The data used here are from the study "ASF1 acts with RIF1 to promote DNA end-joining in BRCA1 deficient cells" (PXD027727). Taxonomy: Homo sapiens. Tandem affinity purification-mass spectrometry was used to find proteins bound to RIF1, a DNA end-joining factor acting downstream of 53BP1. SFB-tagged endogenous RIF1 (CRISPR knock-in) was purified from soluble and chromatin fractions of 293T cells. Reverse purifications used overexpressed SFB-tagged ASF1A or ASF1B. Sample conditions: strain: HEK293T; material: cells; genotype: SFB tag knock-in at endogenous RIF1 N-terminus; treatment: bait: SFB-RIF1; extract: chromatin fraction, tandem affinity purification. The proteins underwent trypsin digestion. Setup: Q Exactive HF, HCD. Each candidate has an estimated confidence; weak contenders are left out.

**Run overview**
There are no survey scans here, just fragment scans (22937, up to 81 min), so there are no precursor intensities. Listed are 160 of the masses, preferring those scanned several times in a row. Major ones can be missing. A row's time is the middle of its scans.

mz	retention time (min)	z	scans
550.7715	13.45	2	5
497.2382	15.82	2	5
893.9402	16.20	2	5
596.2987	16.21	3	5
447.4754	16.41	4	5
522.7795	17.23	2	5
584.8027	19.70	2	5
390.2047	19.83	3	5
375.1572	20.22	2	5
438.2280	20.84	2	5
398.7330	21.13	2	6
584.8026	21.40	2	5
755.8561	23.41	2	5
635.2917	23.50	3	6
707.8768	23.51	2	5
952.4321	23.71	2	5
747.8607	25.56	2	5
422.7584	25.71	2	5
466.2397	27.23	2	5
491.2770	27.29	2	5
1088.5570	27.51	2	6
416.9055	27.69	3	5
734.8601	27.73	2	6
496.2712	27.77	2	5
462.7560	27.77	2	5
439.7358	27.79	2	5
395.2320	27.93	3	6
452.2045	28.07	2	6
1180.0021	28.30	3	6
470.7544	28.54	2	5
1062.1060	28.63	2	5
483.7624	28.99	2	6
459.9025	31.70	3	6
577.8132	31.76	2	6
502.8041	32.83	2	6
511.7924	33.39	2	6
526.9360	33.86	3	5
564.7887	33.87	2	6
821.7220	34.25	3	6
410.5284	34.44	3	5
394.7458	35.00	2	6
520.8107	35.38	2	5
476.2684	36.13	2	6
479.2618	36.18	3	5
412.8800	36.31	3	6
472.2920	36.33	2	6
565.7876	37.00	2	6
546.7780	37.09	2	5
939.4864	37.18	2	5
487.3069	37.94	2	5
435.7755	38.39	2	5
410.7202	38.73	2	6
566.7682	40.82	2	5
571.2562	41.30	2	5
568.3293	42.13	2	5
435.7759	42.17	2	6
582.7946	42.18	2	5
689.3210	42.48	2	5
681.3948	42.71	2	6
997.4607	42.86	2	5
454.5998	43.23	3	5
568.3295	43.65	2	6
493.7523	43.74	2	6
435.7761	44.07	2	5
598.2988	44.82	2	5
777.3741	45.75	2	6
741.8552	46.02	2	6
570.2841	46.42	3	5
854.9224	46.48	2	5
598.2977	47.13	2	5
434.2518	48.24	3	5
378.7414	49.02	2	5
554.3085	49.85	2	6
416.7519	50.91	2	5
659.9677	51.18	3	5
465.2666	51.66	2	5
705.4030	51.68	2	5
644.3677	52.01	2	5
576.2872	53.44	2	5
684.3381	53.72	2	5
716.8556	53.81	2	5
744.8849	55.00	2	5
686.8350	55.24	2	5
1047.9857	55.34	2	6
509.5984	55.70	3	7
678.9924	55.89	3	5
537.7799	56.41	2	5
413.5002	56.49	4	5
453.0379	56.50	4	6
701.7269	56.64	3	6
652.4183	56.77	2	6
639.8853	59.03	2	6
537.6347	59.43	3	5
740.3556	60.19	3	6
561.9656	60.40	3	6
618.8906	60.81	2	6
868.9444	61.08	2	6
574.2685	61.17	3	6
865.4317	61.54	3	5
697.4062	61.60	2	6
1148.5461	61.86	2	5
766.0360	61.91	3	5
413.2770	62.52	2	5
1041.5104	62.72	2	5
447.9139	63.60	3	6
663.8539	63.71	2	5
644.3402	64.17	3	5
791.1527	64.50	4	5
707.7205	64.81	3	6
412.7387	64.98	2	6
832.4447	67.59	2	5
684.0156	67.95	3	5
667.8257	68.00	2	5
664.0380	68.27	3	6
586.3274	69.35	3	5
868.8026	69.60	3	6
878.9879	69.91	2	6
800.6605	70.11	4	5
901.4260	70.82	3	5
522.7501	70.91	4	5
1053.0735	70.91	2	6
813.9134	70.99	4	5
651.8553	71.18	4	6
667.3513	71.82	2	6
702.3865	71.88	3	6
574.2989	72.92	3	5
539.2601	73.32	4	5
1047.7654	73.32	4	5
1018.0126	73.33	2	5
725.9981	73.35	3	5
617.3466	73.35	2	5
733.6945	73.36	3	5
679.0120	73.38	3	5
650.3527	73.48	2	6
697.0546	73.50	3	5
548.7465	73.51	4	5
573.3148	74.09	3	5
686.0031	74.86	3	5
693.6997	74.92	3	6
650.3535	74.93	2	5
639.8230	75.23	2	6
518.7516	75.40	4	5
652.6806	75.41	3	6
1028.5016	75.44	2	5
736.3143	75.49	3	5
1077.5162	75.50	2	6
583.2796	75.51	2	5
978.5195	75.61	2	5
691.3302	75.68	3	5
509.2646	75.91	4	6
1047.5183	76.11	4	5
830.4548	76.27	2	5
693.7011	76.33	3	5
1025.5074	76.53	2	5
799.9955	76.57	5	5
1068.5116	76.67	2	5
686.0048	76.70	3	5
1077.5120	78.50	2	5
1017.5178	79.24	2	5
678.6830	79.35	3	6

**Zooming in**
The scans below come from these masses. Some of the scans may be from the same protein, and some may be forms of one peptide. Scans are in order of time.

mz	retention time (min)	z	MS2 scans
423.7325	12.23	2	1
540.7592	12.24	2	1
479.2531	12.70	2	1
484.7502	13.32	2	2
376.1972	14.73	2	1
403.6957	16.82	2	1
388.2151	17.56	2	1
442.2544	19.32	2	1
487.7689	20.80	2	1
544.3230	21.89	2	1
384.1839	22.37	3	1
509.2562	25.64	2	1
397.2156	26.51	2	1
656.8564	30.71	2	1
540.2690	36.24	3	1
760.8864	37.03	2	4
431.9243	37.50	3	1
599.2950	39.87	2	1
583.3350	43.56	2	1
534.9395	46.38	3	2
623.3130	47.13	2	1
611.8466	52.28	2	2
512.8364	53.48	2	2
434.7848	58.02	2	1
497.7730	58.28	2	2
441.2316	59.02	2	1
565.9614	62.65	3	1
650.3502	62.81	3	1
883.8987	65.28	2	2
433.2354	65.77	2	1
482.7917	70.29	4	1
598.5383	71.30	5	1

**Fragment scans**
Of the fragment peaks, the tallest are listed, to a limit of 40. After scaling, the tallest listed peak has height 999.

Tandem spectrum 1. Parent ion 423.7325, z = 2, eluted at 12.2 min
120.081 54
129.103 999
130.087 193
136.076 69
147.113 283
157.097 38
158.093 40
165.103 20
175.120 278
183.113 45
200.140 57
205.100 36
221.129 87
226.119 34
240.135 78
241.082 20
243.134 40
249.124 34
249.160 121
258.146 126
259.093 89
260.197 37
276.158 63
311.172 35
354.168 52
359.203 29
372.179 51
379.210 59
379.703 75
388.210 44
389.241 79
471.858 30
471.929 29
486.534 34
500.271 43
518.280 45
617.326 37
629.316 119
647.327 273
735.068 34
Top hit: AKEELEK (prob. 90%)
Marked peaks: 129.103 -> y(1)-H2O, 147.113 -> y(1), 647.327 -> y(5), 130.087 -> y(1)-NH3, 258.146 -> y(2)-H2O, 629.316 -> y(5)-H2O, 389.241 -> y(3), 379.703 -> y(6)-NH3(2+), 276.158 -> y(2), 379.210 -> y(6)-H2O(2+), 200.140 -> b(2), 354.168 -> int(EEL-H2O), 372.179 -> int(EEL), 518.280 -> y(4), 183.113 -> b(2)-NH3, 388.210 -> y(6)(2+), 500.271 -> y(4)-H2O, 311.172 -> b(3)-H2O

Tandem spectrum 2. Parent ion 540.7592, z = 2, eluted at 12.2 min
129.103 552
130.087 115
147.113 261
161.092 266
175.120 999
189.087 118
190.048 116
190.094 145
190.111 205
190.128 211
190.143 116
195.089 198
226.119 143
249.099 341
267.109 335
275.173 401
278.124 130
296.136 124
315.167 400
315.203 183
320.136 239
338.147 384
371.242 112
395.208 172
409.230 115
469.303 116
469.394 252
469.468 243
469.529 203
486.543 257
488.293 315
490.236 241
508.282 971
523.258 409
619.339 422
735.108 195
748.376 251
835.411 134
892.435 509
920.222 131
Top hit: TSGSEMANKR (prob. 99%)
Source protein: Transcriptional regulator Kaiso (ZBTB33, Q86T24)
Marked peaks: 175.120 -> y(1), 892.435 -> y(8), 619.339 -> y(5), 488.293 -> y(4), 161.092 -> a(2), 748.376 -> y(6), 490.236 -> y(9)(2+), 835.411 -> y(7), 189.087 -> b(2)

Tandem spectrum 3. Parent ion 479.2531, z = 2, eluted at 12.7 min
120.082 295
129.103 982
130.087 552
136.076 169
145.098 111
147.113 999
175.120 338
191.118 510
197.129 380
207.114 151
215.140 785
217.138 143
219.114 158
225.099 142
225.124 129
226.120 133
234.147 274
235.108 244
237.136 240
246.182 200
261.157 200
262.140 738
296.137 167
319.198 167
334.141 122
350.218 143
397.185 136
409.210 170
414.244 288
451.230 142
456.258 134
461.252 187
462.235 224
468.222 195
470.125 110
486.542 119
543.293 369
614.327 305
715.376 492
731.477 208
Top hit: ELTASHATK (prob. 99%)
Source protein: Dehydrogenase/reductase SDR family member 7B (DHRS7B, Q6IAN0)
Marked peaks: 147.113 -> y(1), 129.103 -> y(1)-H2O, 215.140 -> a(2), 130.087 -> y(1)-NH3, 715.376 -> y(7), 543.293 -> y(5), 614.327 -> y(6), 296.137 -> int(ASH), 319.198 -> y(3), 397.185 -> int(TASH), 456.258 -> y(4), 225.124 -> b(2)-H2O

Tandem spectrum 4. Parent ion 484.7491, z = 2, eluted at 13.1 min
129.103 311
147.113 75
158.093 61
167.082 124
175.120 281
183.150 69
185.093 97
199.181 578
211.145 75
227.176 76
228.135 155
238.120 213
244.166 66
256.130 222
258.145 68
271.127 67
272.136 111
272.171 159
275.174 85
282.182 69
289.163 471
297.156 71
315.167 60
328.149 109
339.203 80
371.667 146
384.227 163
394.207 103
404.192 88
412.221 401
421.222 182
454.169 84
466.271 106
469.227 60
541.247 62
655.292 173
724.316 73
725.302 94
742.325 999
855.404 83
Top hit: LISGGHDNR (prob. 99%)
Source protein: WD repeat-containing protein 43 (WDR43, Q15061)
Marked peaks: 742.325 -> y(7), 199.181 -> a(2), 289.163 -> y(2), 175.120 -> y(1), 655.292 -> y(6), 371.667 -> y(7)(2+), 272.136 -> y(2)-NH3, 328.149 -> y(6)(2+), 725.302 -> y(7)-NH3, 404.192 -> y(3), 855.404 -> y(8), 227.176 -> b(2), 724.316 -> y(7)-H2O, 258.145 -> int(ISG), 271.127 -> y(4)(2+), 541.247 -> y(4), 158.093 -> y(1)-NH3, 315.167 -> int(ISGG)

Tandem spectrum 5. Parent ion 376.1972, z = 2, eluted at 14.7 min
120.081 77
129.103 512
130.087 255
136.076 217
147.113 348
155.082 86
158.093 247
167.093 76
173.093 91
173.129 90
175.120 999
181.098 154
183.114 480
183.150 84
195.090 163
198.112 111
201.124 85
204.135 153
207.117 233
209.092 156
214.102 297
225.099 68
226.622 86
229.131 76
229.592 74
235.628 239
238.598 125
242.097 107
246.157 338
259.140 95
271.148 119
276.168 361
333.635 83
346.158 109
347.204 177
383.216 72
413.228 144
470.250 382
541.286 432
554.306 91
Top hit: [-17.0265]-QVAGHTR (prob. 99%)
Source protein: Sphingomyelin phosphodiesterase 4 (SMPD4, Q9NXE4)
Marked peaks: 175.120 -> y(1), 183.114 -> a(2), 541.286 -> y(5), 470.250 -> y(4), 276.168 -> y(2), 158.093 -> y(1)-NH3, 235.628 -> y(4)(2+), 195.090 -> int(GH), 413.228 -> y(3), 271.148 -> y(5)(2+), 259.140 -> y(2)-NH3, 226.622 -> y(4)-H2O(2+), 167.093 -> int(GH-CO)

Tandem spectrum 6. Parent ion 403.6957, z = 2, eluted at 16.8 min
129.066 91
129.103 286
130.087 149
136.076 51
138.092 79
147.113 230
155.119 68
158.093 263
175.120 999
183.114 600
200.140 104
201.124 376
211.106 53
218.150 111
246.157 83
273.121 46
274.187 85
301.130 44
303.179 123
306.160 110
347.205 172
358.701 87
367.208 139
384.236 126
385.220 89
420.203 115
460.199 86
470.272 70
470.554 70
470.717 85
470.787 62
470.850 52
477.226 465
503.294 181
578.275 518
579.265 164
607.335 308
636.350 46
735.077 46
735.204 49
Top hit: EVTGNMR (prob. 99%)
Source protein: G2/mitotic-specific cyclin-B1 (CCNB1, P14635)
Marked peaks: 175.120 -> y(1), 578.275 -> y(5), 477.226 -> y(4), 201.124 -> a(2), 158.093 -> y(1)-NH3, 420.203 -> y(3), 306.160 -> y(2), 460.199 -> y(4)-NH3, 211.106 -> b(2)-H2O, 273.121 -> int(TGN)

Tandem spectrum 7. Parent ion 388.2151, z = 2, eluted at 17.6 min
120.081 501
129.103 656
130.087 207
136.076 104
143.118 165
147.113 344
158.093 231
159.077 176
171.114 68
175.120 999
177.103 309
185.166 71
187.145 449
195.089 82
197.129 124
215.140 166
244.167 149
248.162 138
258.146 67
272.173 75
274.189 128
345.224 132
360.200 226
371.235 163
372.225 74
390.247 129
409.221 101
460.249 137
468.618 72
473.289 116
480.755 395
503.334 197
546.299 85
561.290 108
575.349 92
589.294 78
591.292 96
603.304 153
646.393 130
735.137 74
Top hit: TITPDTK (prob. 95%)
Source protein: Msx2-interacting protein (SPEN, Q96T58)
Marked peaks: 129.103 -> y(1)-H2O, 187.145 -> a(2), 147.113 -> y(1), 130.087 -> y(1)-NH3, 215.140 -> b(2), 248.162 -> y(2), 197.129 -> b(2)-H2O, 561.290 -> y(5)

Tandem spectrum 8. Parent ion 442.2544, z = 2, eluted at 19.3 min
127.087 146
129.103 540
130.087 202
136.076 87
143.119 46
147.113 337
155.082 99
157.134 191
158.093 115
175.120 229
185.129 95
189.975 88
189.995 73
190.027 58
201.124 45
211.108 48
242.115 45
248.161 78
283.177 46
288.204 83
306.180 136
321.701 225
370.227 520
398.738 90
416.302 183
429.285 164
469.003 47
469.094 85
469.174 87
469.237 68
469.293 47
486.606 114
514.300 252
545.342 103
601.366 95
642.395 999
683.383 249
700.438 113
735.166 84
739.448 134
Top hit: SGPPELRK (prob. 99%)
Source protein: Chromosome alignment-maintaining phosphoprotein 1 (CHAMP1, Q96JM3)
Marked peaks: 642.395 -> y(5), 129.103 -> y(1)-H2O, 370.227 -> y(6)(2+), 147.113 -> y(1), 321.701 -> y(5)(2+), 130.087 -> y(1)-NH3, 416.302 -> y(3), 127.087 -> int(GP-CO), 739.448 -> y(6), 545.342 -> y(4), 155.082 -> int(GP), 398.738 -> y(7)(2+), 242.115 -> b(3)

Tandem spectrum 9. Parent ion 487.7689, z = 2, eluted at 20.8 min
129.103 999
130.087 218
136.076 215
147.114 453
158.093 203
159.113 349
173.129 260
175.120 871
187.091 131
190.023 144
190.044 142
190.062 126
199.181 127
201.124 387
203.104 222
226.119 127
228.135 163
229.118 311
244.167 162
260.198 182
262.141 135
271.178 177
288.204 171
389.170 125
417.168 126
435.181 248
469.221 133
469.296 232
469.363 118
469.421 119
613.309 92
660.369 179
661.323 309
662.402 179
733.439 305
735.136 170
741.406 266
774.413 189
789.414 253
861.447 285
Top hit: LSNDEIKR (prob. 98%)
Source protein: Disheveled-associated activator of morphogenesis 1 (DAAM1, Q9Y4D1)
Marked peaks: 175.120 -> y(1), 201.124 -> b(2), 861.447 -> y(7), 173.129 -> a(2), 158.093 -> y(1)-NH3, 774.413 -> y(6), 660.369 -> y(5)

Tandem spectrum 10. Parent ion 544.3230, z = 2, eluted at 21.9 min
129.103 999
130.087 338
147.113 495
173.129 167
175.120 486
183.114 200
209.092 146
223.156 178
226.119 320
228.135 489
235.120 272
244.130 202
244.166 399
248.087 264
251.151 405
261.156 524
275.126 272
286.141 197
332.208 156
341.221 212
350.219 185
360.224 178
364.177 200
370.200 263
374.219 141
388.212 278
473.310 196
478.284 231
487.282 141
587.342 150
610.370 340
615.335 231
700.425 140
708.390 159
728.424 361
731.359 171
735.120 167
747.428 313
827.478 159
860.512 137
Top hit: GAVLHHLVNK (prob. 99%)
Source protein: Chromosome alignment-maintaining phosphoprotein 1 (CHAMP1, Q96JM3)
Marked peaks: 129.103 -> y(1)-H2O, 261.156 -> y(2), 147.113 -> y(1), 228.135 -> b(3), 251.151 -> int(LH), 728.424 -> b(7), 610.370 -> y(5), 130.087 -> y(1)-NH3, 747.428 -> y(6), 388.212 -> int(LHH), 275.126 -> int(HH), 615.335 -> b(6), 478.284 -> b(5), 341.221 -> b(4), 244.130 -> y(2)-NH3, 473.310 -> y(4), 350.219 -> int(VLH), 223.156 -> int(LH-CO), 360.224 -> y(3), 587.342 -> a(6), 487.282 -> int(VLHH), 374.219 -> y(6)(2+), 700.425 -> a(7), 860.512 -> y(7)

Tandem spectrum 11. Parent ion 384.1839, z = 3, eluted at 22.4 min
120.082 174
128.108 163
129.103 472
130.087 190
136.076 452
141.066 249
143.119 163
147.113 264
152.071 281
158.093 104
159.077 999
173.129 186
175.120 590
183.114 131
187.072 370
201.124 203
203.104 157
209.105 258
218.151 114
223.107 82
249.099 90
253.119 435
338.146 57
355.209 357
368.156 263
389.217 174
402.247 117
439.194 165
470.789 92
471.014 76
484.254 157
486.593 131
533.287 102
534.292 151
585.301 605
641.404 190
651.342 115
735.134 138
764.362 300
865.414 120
Top hit: unidentified

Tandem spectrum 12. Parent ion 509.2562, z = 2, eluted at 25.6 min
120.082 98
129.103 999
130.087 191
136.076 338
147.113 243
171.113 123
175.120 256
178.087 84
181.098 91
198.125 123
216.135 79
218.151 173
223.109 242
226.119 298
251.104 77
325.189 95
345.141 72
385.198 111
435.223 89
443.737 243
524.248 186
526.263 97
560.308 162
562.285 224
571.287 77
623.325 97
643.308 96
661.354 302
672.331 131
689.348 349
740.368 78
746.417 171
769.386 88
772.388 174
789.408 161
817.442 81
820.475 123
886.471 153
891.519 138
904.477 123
Top hit: MPQVSQEAK (prob. 99%)
Source protein: Msx2-interacting protein (SPEN, Q96T58)
Marked peaks: 129.103 -> y(1)-H2O, 661.354 -> y(6), 147.113 -> y(1), 443.737 -> y(8)(2+), 562.285 -> y(5), 130.087 -> y(1)-NH3, 772.388 -> y(7)-NH3, 218.151 -> y(2), 789.408 -> y(7), 886.471 -> y(8), 325.189 -> int(PQV), 435.223 -> y(8)-NH3(2+), 345.141 -> int(SQE)

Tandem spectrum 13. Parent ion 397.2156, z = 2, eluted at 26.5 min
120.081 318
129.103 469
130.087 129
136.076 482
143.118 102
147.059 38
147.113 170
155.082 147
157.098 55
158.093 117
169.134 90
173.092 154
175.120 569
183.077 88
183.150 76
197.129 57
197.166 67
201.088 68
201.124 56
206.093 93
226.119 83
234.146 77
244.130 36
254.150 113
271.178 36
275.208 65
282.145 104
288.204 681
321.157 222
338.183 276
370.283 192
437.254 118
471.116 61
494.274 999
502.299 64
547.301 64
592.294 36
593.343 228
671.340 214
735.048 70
Top hit: EAVGVYR (prob. 99%)
Source protein: Histone-lysine N-methyltransferase 2A (KMT2A, Q03164) (or a close relative)
Marked peaks: 494.274 -> y(4), 175.120 -> y(1), 136.076 -> imm. Y, 129.103 -> int(VG-CO), 338.183 -> y(2), 593.343 -> y(5), 321.157 -> y(2)-NH3, 173.092 -> a(2), 437.254 -> y(3), 158.093 -> y(1)-NH3, 282.145 -> b(3)-H2O, 183.077 -> b(2)-H2O, 201.088 -> b(2), 157.098 -> int(VG)

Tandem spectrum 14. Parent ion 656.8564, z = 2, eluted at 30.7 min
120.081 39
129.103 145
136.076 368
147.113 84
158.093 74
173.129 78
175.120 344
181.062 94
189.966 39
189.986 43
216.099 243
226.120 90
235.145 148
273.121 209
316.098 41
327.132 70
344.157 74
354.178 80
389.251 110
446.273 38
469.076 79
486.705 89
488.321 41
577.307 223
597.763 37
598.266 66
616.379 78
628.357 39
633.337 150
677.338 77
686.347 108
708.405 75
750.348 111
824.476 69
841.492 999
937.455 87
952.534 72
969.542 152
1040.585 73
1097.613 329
Top hit: SQGAQPQQVTLR (prob. 99%)
Source protein: Isoform PML-5 of Protein PML (PML, P29590-2)
Marked peaks: 841.492 -> y(7), 175.120 -> y(1), 1097.613 -> y(10), 216.099 -> b(2), 273.121 -> b(3), 969.542 -> y(8), 389.251 -> y(3), 226.120 -> int(QP), 354.178 -> int(QPQ), 616.379 -> y(5), 158.093 -> y(1)-NH3, 344.157 -> b(4), 1040.585 -> y(9), 952.534 -> y(8)-NH3, 327.132 -> b(4)-NH3, 824.476 -> y(7)-NH3, 488.321 -> y(4)

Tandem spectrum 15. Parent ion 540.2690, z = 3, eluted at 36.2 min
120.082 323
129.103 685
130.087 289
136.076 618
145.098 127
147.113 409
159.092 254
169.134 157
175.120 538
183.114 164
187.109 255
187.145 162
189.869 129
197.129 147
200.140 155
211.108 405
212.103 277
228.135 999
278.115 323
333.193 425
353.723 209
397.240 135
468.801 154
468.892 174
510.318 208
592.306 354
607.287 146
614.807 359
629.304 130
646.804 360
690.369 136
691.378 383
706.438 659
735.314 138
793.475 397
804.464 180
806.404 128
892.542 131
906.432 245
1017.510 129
Top hit: VQVPNM[+15.9949]QDKTEWK (prob. 99%)
Source protein: Splicing factor 3A subunit 1 (SF3A1, Q15459)
Marked peaks: 228.135 -> b(2), 129.103 -> y(1)-H2O, 333.193 -> y(2), 147.113 -> y(1), 211.108 -> b(2)-NH3, 691.378 -> y(5), 646.804 -> y(10)(2+), 614.807 -> y(10)-CH4SO(2+), 130.087 -> y(1)-NH3, 159.092 -> imm. W, 200.140 -> a(2), 806.404 -> y(6)

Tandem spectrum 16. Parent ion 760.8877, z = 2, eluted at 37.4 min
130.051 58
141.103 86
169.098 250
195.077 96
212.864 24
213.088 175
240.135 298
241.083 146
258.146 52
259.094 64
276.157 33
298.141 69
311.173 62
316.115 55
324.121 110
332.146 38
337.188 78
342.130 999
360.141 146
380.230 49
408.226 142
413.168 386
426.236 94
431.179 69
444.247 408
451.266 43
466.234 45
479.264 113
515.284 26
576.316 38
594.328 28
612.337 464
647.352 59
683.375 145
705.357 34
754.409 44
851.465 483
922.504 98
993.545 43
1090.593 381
Top hit: [+42.0106]-SETAPAAPAAPAPAEK (prob. 99%)
Source protein: Histone H1.4 (H1-4, P10412)
Marked peaks: 342.130 -> b(3)-H2O, 851.465 -> y(9), 612.337 -> y(6), 444.247 -> y(4), 413.168 -> b(4)-H2O, 1090.593 -> y(12), 240.135 -> int(APA), 169.098 -> int(AP), 241.083 -> b(2)-H2O, 360.141 -> b(3), 683.375 -> y(7), 408.226 -> int(PAAPA), 479.264 -> int(PAAPAA), 922.504 -> y(10), 426.236 -> y(9)(2+), 141.103 -> int(AP-CO), 337.188 -> int(PAAP), 298.141 -> int(PAE), 431.179 -> b(4), 259.094 -> b(2), 311.173 -> int(APAA), 130.051 -> b(1), 258.146 -> y(2)-H2O, 466.234 -> int(PAPAE), 754.409 -> y(8), 993.545 -> y(11), 332.146 -> a(3), 276.157 -> y(2), 594.328 -> y(6)-H2O, 515.284 -> y(5)

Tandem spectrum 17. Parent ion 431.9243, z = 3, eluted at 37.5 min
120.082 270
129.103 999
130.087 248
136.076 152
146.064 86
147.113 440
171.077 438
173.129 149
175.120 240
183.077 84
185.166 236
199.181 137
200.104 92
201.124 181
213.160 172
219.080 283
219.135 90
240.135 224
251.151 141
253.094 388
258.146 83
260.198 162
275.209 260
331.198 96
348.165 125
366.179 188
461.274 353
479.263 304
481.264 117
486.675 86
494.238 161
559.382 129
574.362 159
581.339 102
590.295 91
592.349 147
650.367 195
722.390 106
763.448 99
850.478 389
Top hit: LLHDLQIGEKK (prob. 99%)
Source protein: RNA-binding protein 25 (RBM25, P49756)
Marked peaks: 129.103 -> y(1)-H2O, 147.113 -> y(1), 461.274 -> y(4), 479.263 -> b(4), 275.209 -> y(2), 130.087 -> y(1)-NH3, 240.135 -> b(4)(2+), 366.179 -> int(LHD), 494.238 -> int(HDLQ), 574.362 -> y(5), 592.349 -> b(5), 199.181 -> a(2)

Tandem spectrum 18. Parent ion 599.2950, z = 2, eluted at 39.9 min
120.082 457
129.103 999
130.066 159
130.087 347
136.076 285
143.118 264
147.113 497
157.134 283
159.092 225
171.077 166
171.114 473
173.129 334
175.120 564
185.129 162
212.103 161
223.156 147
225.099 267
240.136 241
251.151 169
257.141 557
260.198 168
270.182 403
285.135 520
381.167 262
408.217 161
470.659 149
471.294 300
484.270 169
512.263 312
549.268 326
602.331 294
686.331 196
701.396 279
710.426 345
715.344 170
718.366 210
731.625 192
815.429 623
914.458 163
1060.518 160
Top hit: HFNIHSWEK (prob. 99%)
Source protein: Transcriptional regulator Kaiso (ZBTB33, Q86T24)
Marked peaks: 129.103 -> y(1)-H2O, 257.141 -> a(2), 285.135 -> b(2), 147.113 -> y(1), 120.082 -> imm. F, 130.087 -> y(1)-NH3, 549.268 -> y(4), 512.263 -> b(4), 381.167 -> b(3)-H2O, 159.092 -> imm. W, 686.331 -> y(5), 484.270 -> a(4), 1060.518 -> y(8)

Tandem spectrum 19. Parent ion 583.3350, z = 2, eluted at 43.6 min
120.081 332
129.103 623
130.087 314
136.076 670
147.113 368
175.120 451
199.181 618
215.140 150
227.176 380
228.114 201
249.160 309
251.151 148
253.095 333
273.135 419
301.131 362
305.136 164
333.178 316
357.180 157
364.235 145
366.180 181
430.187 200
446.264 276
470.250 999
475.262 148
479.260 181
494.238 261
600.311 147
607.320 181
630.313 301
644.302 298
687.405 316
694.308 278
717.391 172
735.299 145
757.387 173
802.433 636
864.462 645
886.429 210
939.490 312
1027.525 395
Against scan 17, this peptide measures about 128.10 Da lighter. The peaks in common include scan 17's b(4) and y(1). Moved by the same mass: scan 17's y(4) to 333.178 (y(3) here), y(5) to 446.264 (y(4) here).
Top hit: LLHDLQIGEK (prob. 99%)
Source protein: RNA-binding protein 25 (RBM25, P49756)
Marked peaks: 470.250 -> y(8)(2+), 802.433 -> y(7), 129.103 -> y(1)-H2O, 199.181 -> a(2), 227.176 -> b(2), 147.113 -> y(1), 333.178 -> y(3), 687.405 -> y(6), 130.087 -> y(1)-NH3, 939.490 -> y(8), 446.264 -> y(4), 494.238 -> int(HDLQ), 366.180 -> int(LHD), 479.260 -> b(4), 357.180 -> int(DLQ), 364.235 -> b(3)
Likely co-fragmented peptide: HYFIEVNSR, charge 2, m/z 582.79; its peaks: 175.120 -> y(1), 301.131 -> b(2), 475.262 -> y(4), 717.391 -> y(6), 864.462 -> y(7), 1027.525 -> y(8)

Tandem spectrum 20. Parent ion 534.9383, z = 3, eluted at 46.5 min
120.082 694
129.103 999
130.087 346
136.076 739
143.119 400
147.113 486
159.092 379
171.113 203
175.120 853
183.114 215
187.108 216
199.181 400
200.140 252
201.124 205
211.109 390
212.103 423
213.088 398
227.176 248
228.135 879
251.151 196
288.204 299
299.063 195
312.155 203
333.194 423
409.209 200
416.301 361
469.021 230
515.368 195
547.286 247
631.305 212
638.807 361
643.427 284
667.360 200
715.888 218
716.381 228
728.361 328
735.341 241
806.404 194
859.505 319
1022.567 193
Against scan 15, the neutral mass is about 15.99 Da lighter. Shared peaks include that scan's b(2), y(1), y(2) and y(6). Moved by the same mass, divided by the ion's charge: that scan's y(10)(2+) to 638.807.
Top hit: VQVPNMQDKTEWK (prob. 90%)
Source protein: Splicing factor 3A subunit 1 (SF3A1, Q15459)
Marked peaks: 129.103 -> y(1)-H2O, 228.135 -> b(2), 147.113 -> y(1), 333.194 -> y(2), 211.109 -> b(2)-NH3, 159.092 -> imm. W, 638.807 -> y(10)(2+), 130.087 -> y(1)-NH3, 200.140 -> a(2), 806.404 -> y(6)

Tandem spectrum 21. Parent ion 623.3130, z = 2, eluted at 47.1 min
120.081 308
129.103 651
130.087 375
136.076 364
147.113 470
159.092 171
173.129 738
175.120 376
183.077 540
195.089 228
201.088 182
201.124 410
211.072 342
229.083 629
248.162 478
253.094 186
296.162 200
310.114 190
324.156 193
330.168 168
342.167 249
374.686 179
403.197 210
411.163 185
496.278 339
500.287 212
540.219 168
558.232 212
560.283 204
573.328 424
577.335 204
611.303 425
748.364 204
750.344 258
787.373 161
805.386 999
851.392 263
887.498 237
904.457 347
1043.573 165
Top hit: EALHATM[+15.9949]DLTK (prob. 35%) / something else (prob. 65%)
Source protein: Bridge-like lipid transfer protein family member 3A (BLTP3A, Q6BDS2), if the peptide is right
Marked peaks: 129.103 -> y(1)-H2O, 183.077 -> b(2)-H2O, 248.162 -> y(2), 147.113 -> y(1), 130.087 -> y(1)-NH3, 296.162 -> b(3)-H2O, 201.088 -> b(2)

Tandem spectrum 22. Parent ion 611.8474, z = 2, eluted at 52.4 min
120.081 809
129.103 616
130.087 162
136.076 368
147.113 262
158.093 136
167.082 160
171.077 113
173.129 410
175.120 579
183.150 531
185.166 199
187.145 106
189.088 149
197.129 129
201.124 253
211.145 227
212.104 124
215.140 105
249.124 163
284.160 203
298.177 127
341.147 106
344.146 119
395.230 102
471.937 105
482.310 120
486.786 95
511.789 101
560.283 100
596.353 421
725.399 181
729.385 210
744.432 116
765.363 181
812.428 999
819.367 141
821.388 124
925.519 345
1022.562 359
Top hit: SLPLSEGGPPLR (prob. 99%)
Source protein: Msx2-interacting protein (SPEN, Q96T58)
Marked peaks: 812.428 -> y(8), 175.120 -> y(1), 183.150 -> int(LP-CO), 596.353 -> y(6), 173.129 -> a(2), 1022.562 -> y(10), 925.519 -> y(9), 201.124 -> b(2), 211.145 -> int(LP), 725.399 -> y(7), 158.093 -> y(1)-NH3, 298.177 -> b(3), 212.104 -> int(GGP), 482.310 -> y(4), 341.147 -> int(EGGP), 511.789 -> y(10)(2+)

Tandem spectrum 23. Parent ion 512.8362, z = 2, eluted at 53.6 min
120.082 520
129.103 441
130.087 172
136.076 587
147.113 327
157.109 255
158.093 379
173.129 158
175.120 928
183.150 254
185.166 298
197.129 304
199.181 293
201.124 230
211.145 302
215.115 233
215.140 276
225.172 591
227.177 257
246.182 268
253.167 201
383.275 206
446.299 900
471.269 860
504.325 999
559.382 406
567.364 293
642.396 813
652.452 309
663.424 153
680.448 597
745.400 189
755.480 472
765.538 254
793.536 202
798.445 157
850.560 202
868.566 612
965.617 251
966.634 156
Top hit: RLLPSLIGR (prob. 99%)
Source protein: Ribosomal L1 domain-containing protein 1 (RSL1D1, O76021)
Marked peaks: 504.325 -> precursor-NH3(2+), 175.120 -> y(1), 642.396 -> y(6), 868.566 -> y(8), 680.448 -> b(6), 755.480 -> y(7), 158.093 -> y(1)-NH3, 652.452 -> a(6), 211.145 -> int(LP), 199.181 -> int(LL-CO), 567.364 -> b(5), 227.177 -> int(LL), 157.109 -> y(1)-H2O, 183.150 -> int(LP-CO), 765.538 -> a(7), 215.115 -> y(2)-NH3, 201.124 -> int(SL), 383.275 -> b(3), 793.536 -> b(7), 850.560 -> b(8), 253.167 -> b(2)-NH3, 173.129 -> int(SL-CO), 663.424 -> b(6)-NH3

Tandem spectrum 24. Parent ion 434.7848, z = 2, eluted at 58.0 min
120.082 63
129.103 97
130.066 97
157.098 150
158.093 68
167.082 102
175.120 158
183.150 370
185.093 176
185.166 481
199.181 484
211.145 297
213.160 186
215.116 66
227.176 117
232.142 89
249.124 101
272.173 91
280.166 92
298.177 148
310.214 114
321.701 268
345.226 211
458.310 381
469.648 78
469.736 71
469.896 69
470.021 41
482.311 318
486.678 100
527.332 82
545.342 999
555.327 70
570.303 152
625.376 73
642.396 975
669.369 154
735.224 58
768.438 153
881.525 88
Against scan 23, this peptide measures about 156.10 Da lighter. Shared peaks include scan 23's y(1) and y(6). Moved by the same mass: that scan's b(3) to 227.176 (b(2) here).
Top hit: LLPSLIGR (prob. 99%)
Source protein: Ribosomal L1 domain-containing protein 1 (RSL1D1, O76021)
Marked peaks: 545.342 -> y(5), 642.396 -> y(6), 199.181 -> a(2), 458.310 -> y(4), 183.150 -> int(LP-CO), 211.145 -> int(LP), 321.701 -> y(6)(2+), 345.226 -> y(3), 185.093 -> int(PS), 175.120 -> y(1), 157.098 -> int(PS-CO), 298.177 -> int(LPS), 227.176 -> b(2), 167.082 -> int(PS-H2O), 280.166 -> int(LPS-H2O), 232.142 -> y(2), 527.332 -> y(5)-H2O, 158.093 -> y(1)-NH3, 215.116 -> y(2)-NH3
Likely co-fragmented peptide: LVIPLVVHSAQK, charge 3, m/z 435.28; its peaks: 213.160 -> b(2), 570.303 -> y(5), 669.369 -> y(6), 768.438 -> y(7), 881.525 -> y(8)

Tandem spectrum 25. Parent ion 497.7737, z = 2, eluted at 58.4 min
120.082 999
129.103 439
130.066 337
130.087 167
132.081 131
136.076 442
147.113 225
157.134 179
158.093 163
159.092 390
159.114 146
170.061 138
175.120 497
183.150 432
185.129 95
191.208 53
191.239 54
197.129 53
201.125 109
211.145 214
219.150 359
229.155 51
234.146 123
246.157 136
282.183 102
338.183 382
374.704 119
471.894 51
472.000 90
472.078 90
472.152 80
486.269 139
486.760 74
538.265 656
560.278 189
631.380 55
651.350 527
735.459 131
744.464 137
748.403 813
Top hit: VFPLAEYR (prob. 99%)
Source protein: Transcriptional regulator Kaiso (ZBTB33, Q86T24)
Marked peaks: 120.082 -> imm. F, 748.403 -> y(6), 538.265 -> y(4), 651.350 -> y(5), 175.120 -> y(1), 136.076 -> imm. Y, 183.150 -> int(PL-CO), 338.183 -> y(2), 219.150 -> a(2), 211.145 -> int(PL), 157.134 -> int(LA-CO), 158.093 -> y(1)-NH3, 374.704 -> y(6)(2+), 282.183 -> int(PLA), 185.129 -> int(LA)

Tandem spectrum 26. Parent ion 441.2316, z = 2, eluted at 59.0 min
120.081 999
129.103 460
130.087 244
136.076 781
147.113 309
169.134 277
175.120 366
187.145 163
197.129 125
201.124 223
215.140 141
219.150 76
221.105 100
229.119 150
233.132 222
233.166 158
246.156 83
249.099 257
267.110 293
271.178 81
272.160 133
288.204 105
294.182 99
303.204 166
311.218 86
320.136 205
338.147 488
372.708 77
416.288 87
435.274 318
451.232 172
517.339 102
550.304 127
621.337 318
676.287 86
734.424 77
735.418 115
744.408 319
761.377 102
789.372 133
Top hit: M[+15.9949]LADFLR (prob. 95%)
Source protein: Regulation of nuclear pre-mRNA domain-containing protein 1A (RPRD1A, Q96P16) (or a close relative)
Marked peaks: 120.081 -> imm. F, 175.120 -> y(1), 621.337 -> y(5), 435.274 -> y(3), 233.132 -> a(2), 550.304 -> y(4), 197.129 -> b(2)-CH4SO, 288.204 -> y(2), 271.178 -> y(2)-NH3, 734.424 -> y(6)

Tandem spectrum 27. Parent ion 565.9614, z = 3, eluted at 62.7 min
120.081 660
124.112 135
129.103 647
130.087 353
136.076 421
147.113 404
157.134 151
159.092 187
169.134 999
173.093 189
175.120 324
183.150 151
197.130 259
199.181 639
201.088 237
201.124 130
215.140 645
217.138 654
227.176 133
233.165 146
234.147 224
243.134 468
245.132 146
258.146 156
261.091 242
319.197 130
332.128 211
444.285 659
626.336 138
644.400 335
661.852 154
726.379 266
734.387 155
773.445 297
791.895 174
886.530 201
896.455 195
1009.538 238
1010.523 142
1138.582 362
Top hit: IMEAIELYREETAK (prob. 99%)
Source protein: WD repeat-containing protein 3 (WDR3, Q9UNX4)
Marked peaks: 217.138 -> a(2), 129.103 -> y(1)-H2O, 136.076 -> imm. Y, 147.113 -> y(1), 1138.582 -> y(9), 130.087 -> y(1)-NH3, 726.379 -> y(12)(2+), 1009.538 -> y(8), 332.128 -> int(MEA), 896.455 -> y(7), 791.895 -> y(13)(2+), 661.852 -> y(11)(2+), 245.132 -> b(2), 626.336 -> y(10)(2+), 319.197 -> y(3), 201.124 -> y(2)-NH3

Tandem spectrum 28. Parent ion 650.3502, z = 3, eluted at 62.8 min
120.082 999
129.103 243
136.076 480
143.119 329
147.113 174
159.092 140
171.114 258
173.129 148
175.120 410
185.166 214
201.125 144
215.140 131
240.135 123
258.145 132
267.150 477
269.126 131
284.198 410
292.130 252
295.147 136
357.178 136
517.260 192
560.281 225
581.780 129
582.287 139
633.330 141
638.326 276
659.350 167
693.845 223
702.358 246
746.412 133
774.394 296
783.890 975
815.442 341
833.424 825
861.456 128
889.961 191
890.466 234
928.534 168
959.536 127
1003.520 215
Top hit: GLIVYQLENQPSEFRR (prob. 99%)
Source protein: mRNA export factor RAE1 (RAE1, P78406)
Marked peaks: 120.082 -> imm. F, 783.890 -> y(12)(2+), 833.424 -> y(13)(2+), 136.076 -> imm. Y, 175.120 -> y(1), 284.198 -> b(3), 143.119 -> a(2), 774.394 -> y(6)-NH3, 638.326 -> y(10)(2+), 171.114 -> b(2), 292.130 -> int(YQ), 702.358 -> y(11)(2+), 890.466 -> y(14)(2+) 13C, 693.845 -> y(11)-NH3(2+), 517.260 -> y(8)(2+), 889.961 -> y(14)(2+), 582.287 -> y(9)(2+) 13C, 357.178 -> int(LEN), 581.780 -> y(9)(2+)

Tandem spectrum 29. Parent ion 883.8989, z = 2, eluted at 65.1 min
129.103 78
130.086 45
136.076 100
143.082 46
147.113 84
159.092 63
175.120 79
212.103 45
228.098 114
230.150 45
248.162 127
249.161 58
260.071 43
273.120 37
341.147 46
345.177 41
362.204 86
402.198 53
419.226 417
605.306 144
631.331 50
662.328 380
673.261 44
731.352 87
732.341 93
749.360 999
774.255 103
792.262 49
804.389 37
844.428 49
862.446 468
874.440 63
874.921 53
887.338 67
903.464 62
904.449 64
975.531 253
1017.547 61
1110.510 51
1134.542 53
Top hit: unknown

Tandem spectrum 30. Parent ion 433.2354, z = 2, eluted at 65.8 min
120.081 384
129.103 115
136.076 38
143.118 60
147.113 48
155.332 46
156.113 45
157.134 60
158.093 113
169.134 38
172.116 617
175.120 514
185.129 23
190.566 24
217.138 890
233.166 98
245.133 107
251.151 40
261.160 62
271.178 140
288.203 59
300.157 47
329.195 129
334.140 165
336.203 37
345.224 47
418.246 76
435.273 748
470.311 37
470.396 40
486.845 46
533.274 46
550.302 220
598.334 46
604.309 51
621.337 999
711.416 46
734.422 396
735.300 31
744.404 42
Relative to scan 26, this peptide measures about 15.99 Da lighter. Shared peaks include scan 26's y(1), y(2), y(3), y(4), y(5) and y(6).
Top hit: MLADFLR (prob. 95%)
Source protein: Regulation of nuclear pre-mRNA domain-containing protein 1A (RPRD1A, Q96P16) (or a close relative)
Marked peaks: 621.337 -> y(5), 217.138 -> a(2), 435.273 -> y(3), 175.120 -> y(1), 734.422 -> y(6), 120.081 -> imm. F, 550.302 -> y(4), 334.140 -> int(ADF), 271.178 -> y(2)-NH3, 158.093 -> y(1)-NH3, 245.133 -> b(2), 233.166 -> int(FL-CO), 418.246 -> y(3)-NH3, 261.160 -> int(FL), 157.134 -> int(LA-CO), 288.203 -> y(2), 604.309 -> y(5)-NH3, 300.157 -> int(LAD), 533.274 -> y(4)-NH3, 185.129 -> int(LA)

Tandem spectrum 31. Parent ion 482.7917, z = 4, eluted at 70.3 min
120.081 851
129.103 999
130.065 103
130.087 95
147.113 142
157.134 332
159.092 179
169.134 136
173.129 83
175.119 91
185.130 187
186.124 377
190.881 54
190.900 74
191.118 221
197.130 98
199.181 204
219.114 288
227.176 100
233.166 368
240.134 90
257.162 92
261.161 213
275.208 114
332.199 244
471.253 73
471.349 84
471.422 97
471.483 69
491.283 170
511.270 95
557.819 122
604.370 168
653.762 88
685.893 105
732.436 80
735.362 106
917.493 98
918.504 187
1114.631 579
Top hit: IFALLAGKPVWQLSEKK (prob. 99%)
Source protein: Nuclear pore complex protein Nup98-Nup96 (NUP98, P52948)
Marked peaks: 129.103 -> y(1)-H2O, 120.081 -> imm. F, 1114.631 -> y(9), 186.124 -> int(GK), 233.166 -> a(2), 157.134 -> int(AL-CO), 219.114 -> int(FA), 332.199 -> b(3), 191.118 -> int(FA-CO), 261.161 -> b(2), 199.181 -> int(LL-CO), 918.504 -> y(7), 185.130 -> int(AL), 159.092 -> imm. W, 491.283 -> y(4), 604.370 -> y(5), 147.113 -> y(1), 169.134 -> int(PV-CO), 557.819 -> y(9)(2+), 275.208 -> y(2), 685.893 -> y(12)(2+), 227.176 -> int(LL), 197.130 -> int(PV), 130.087 -> y(1)-NH3, 511.270 -> int(PVWQ), 257.162 -> int(AGK), 732.436 -> y(6)

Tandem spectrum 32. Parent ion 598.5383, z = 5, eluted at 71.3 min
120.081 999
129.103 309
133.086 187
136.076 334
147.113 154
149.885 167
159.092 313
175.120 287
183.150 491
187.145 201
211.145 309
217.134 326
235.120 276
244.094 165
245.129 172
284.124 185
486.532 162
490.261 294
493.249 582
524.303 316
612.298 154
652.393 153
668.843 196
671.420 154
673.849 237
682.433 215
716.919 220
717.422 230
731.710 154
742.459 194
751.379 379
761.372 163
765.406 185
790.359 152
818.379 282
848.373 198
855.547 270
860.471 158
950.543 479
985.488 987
Top hit: KPFPLVKPLPGEEPLFTIPHTQEAFR (prob. 90%)
Source protein: Tyrosine-protein kinase BAZ1B (BAZ1B, Q9UIG0)
Marked peaks: 120.081 -> imm. F, 985.488 -> y(8), 493.249 -> y(8)(2+), 751.379 -> y(6), 175.120 -> y(1), 673.849 -> y(11)(2+), 717.422 -> b(13)(2+) 13C, 716.919 -> b(13)(2+), 682.433 -> b(6), 284.124 -> int(PGE), 652.393 -> b(12)(2+)

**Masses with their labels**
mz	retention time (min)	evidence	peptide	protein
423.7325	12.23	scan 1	AKEELEK	-
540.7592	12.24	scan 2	TSGSEMANKR	ZBTB33
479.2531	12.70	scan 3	ELTASHATK	DHRS7B
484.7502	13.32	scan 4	LISGGHDNR	WDR43
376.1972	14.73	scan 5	[-17.0265]-QVAGHTR	SMPD4
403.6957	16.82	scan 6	EVTGNMR	CCNB1
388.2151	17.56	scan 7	TITPDTK	SPEN
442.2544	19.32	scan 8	SGPPELRK	CHAMP1
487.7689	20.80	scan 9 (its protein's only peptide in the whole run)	LSNDEIKR	DAAM1 (rests on one peptide)
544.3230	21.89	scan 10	GAVLHHLVNK	CHAMP1
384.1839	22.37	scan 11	not assigned	-
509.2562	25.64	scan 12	MPQVSQEAK	SPEN
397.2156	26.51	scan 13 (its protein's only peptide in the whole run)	EAVGVYR	KMT2A (or a close relative) (rests on one peptide)
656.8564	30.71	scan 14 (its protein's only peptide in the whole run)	SQGAQPQQVTLR	PML (rests on one peptide)
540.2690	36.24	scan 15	VQVPNM[+15.9949]QDKTEWK	SF3A1
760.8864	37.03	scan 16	[+42.0106]-SETAPAAPAAPAPAEK	H1-4
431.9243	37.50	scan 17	LLHDLQIGEKK	RBM25
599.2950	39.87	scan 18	HFNIHSWEK	ZBTB33
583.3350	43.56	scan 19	LLHDLQIGEK	RBM25
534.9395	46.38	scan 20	VQVPNMQDKTEWK	SF3A1
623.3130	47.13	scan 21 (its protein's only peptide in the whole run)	EALHATM[+15.9949]DLTK (only a guess)	BLTP3A, if the peptide is right (rests on one peptide)
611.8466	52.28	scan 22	SLPLSEGGPPLR	SPEN
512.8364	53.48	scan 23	RLLPSLIGR	RSL1D1
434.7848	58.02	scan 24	LLPSLIGR	RSL1D1
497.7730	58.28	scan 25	VFPLAEYR	ZBTB33
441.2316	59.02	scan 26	M[+15.9949]LADFLR	RPRD1A (or a close relative)
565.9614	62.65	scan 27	IMEAIELYREETAK	WDR3
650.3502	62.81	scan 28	GLIVYQLENQPSEFRR	RAE1
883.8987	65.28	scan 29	not assigned	-
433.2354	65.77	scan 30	MLADFLR	RPRD1A (or a close relative)
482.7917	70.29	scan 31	IFALLAGKPVWQLSEKK	NUP98
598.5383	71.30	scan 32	KPFPLVKPLPGEEPLFTIPHTQEAFR	BAZ1B

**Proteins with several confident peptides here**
- Scans 2, 18 and 25: 3 peptides of Transcriptional regulator Kaiso (ZBTB33, Q86T24). These scans cover residues 466-475, 512-520 and 530-537 of its 672 residues.
- Scans 7, 12 and 22: 3 peptides of Msx2-interacting protein (SPEN, Q96T58). These scans cover residues 1439-1445, 3385-3393 and 3537-3548 of its 3664 residues.
- Scans 8 and 10: 2 peptides of Chromosome alignment-maintaining phosphoprotein 1 (CHAMP1, Q96JM3). These scans cover residues 392-399 and 722-731 of its 812 residues.
- Scans 17 and 19: 2 peptides of RNA-binding protein 25 (RBM25, P49756). These scans cover residues 146-156 of its 843 residues.
- Scans 23 and 24: 2 peptides of Ribosomal L1 domain-containing protein 1 (RSL1D1, O76021). These scans cover residues 163-171 of its 490 residues.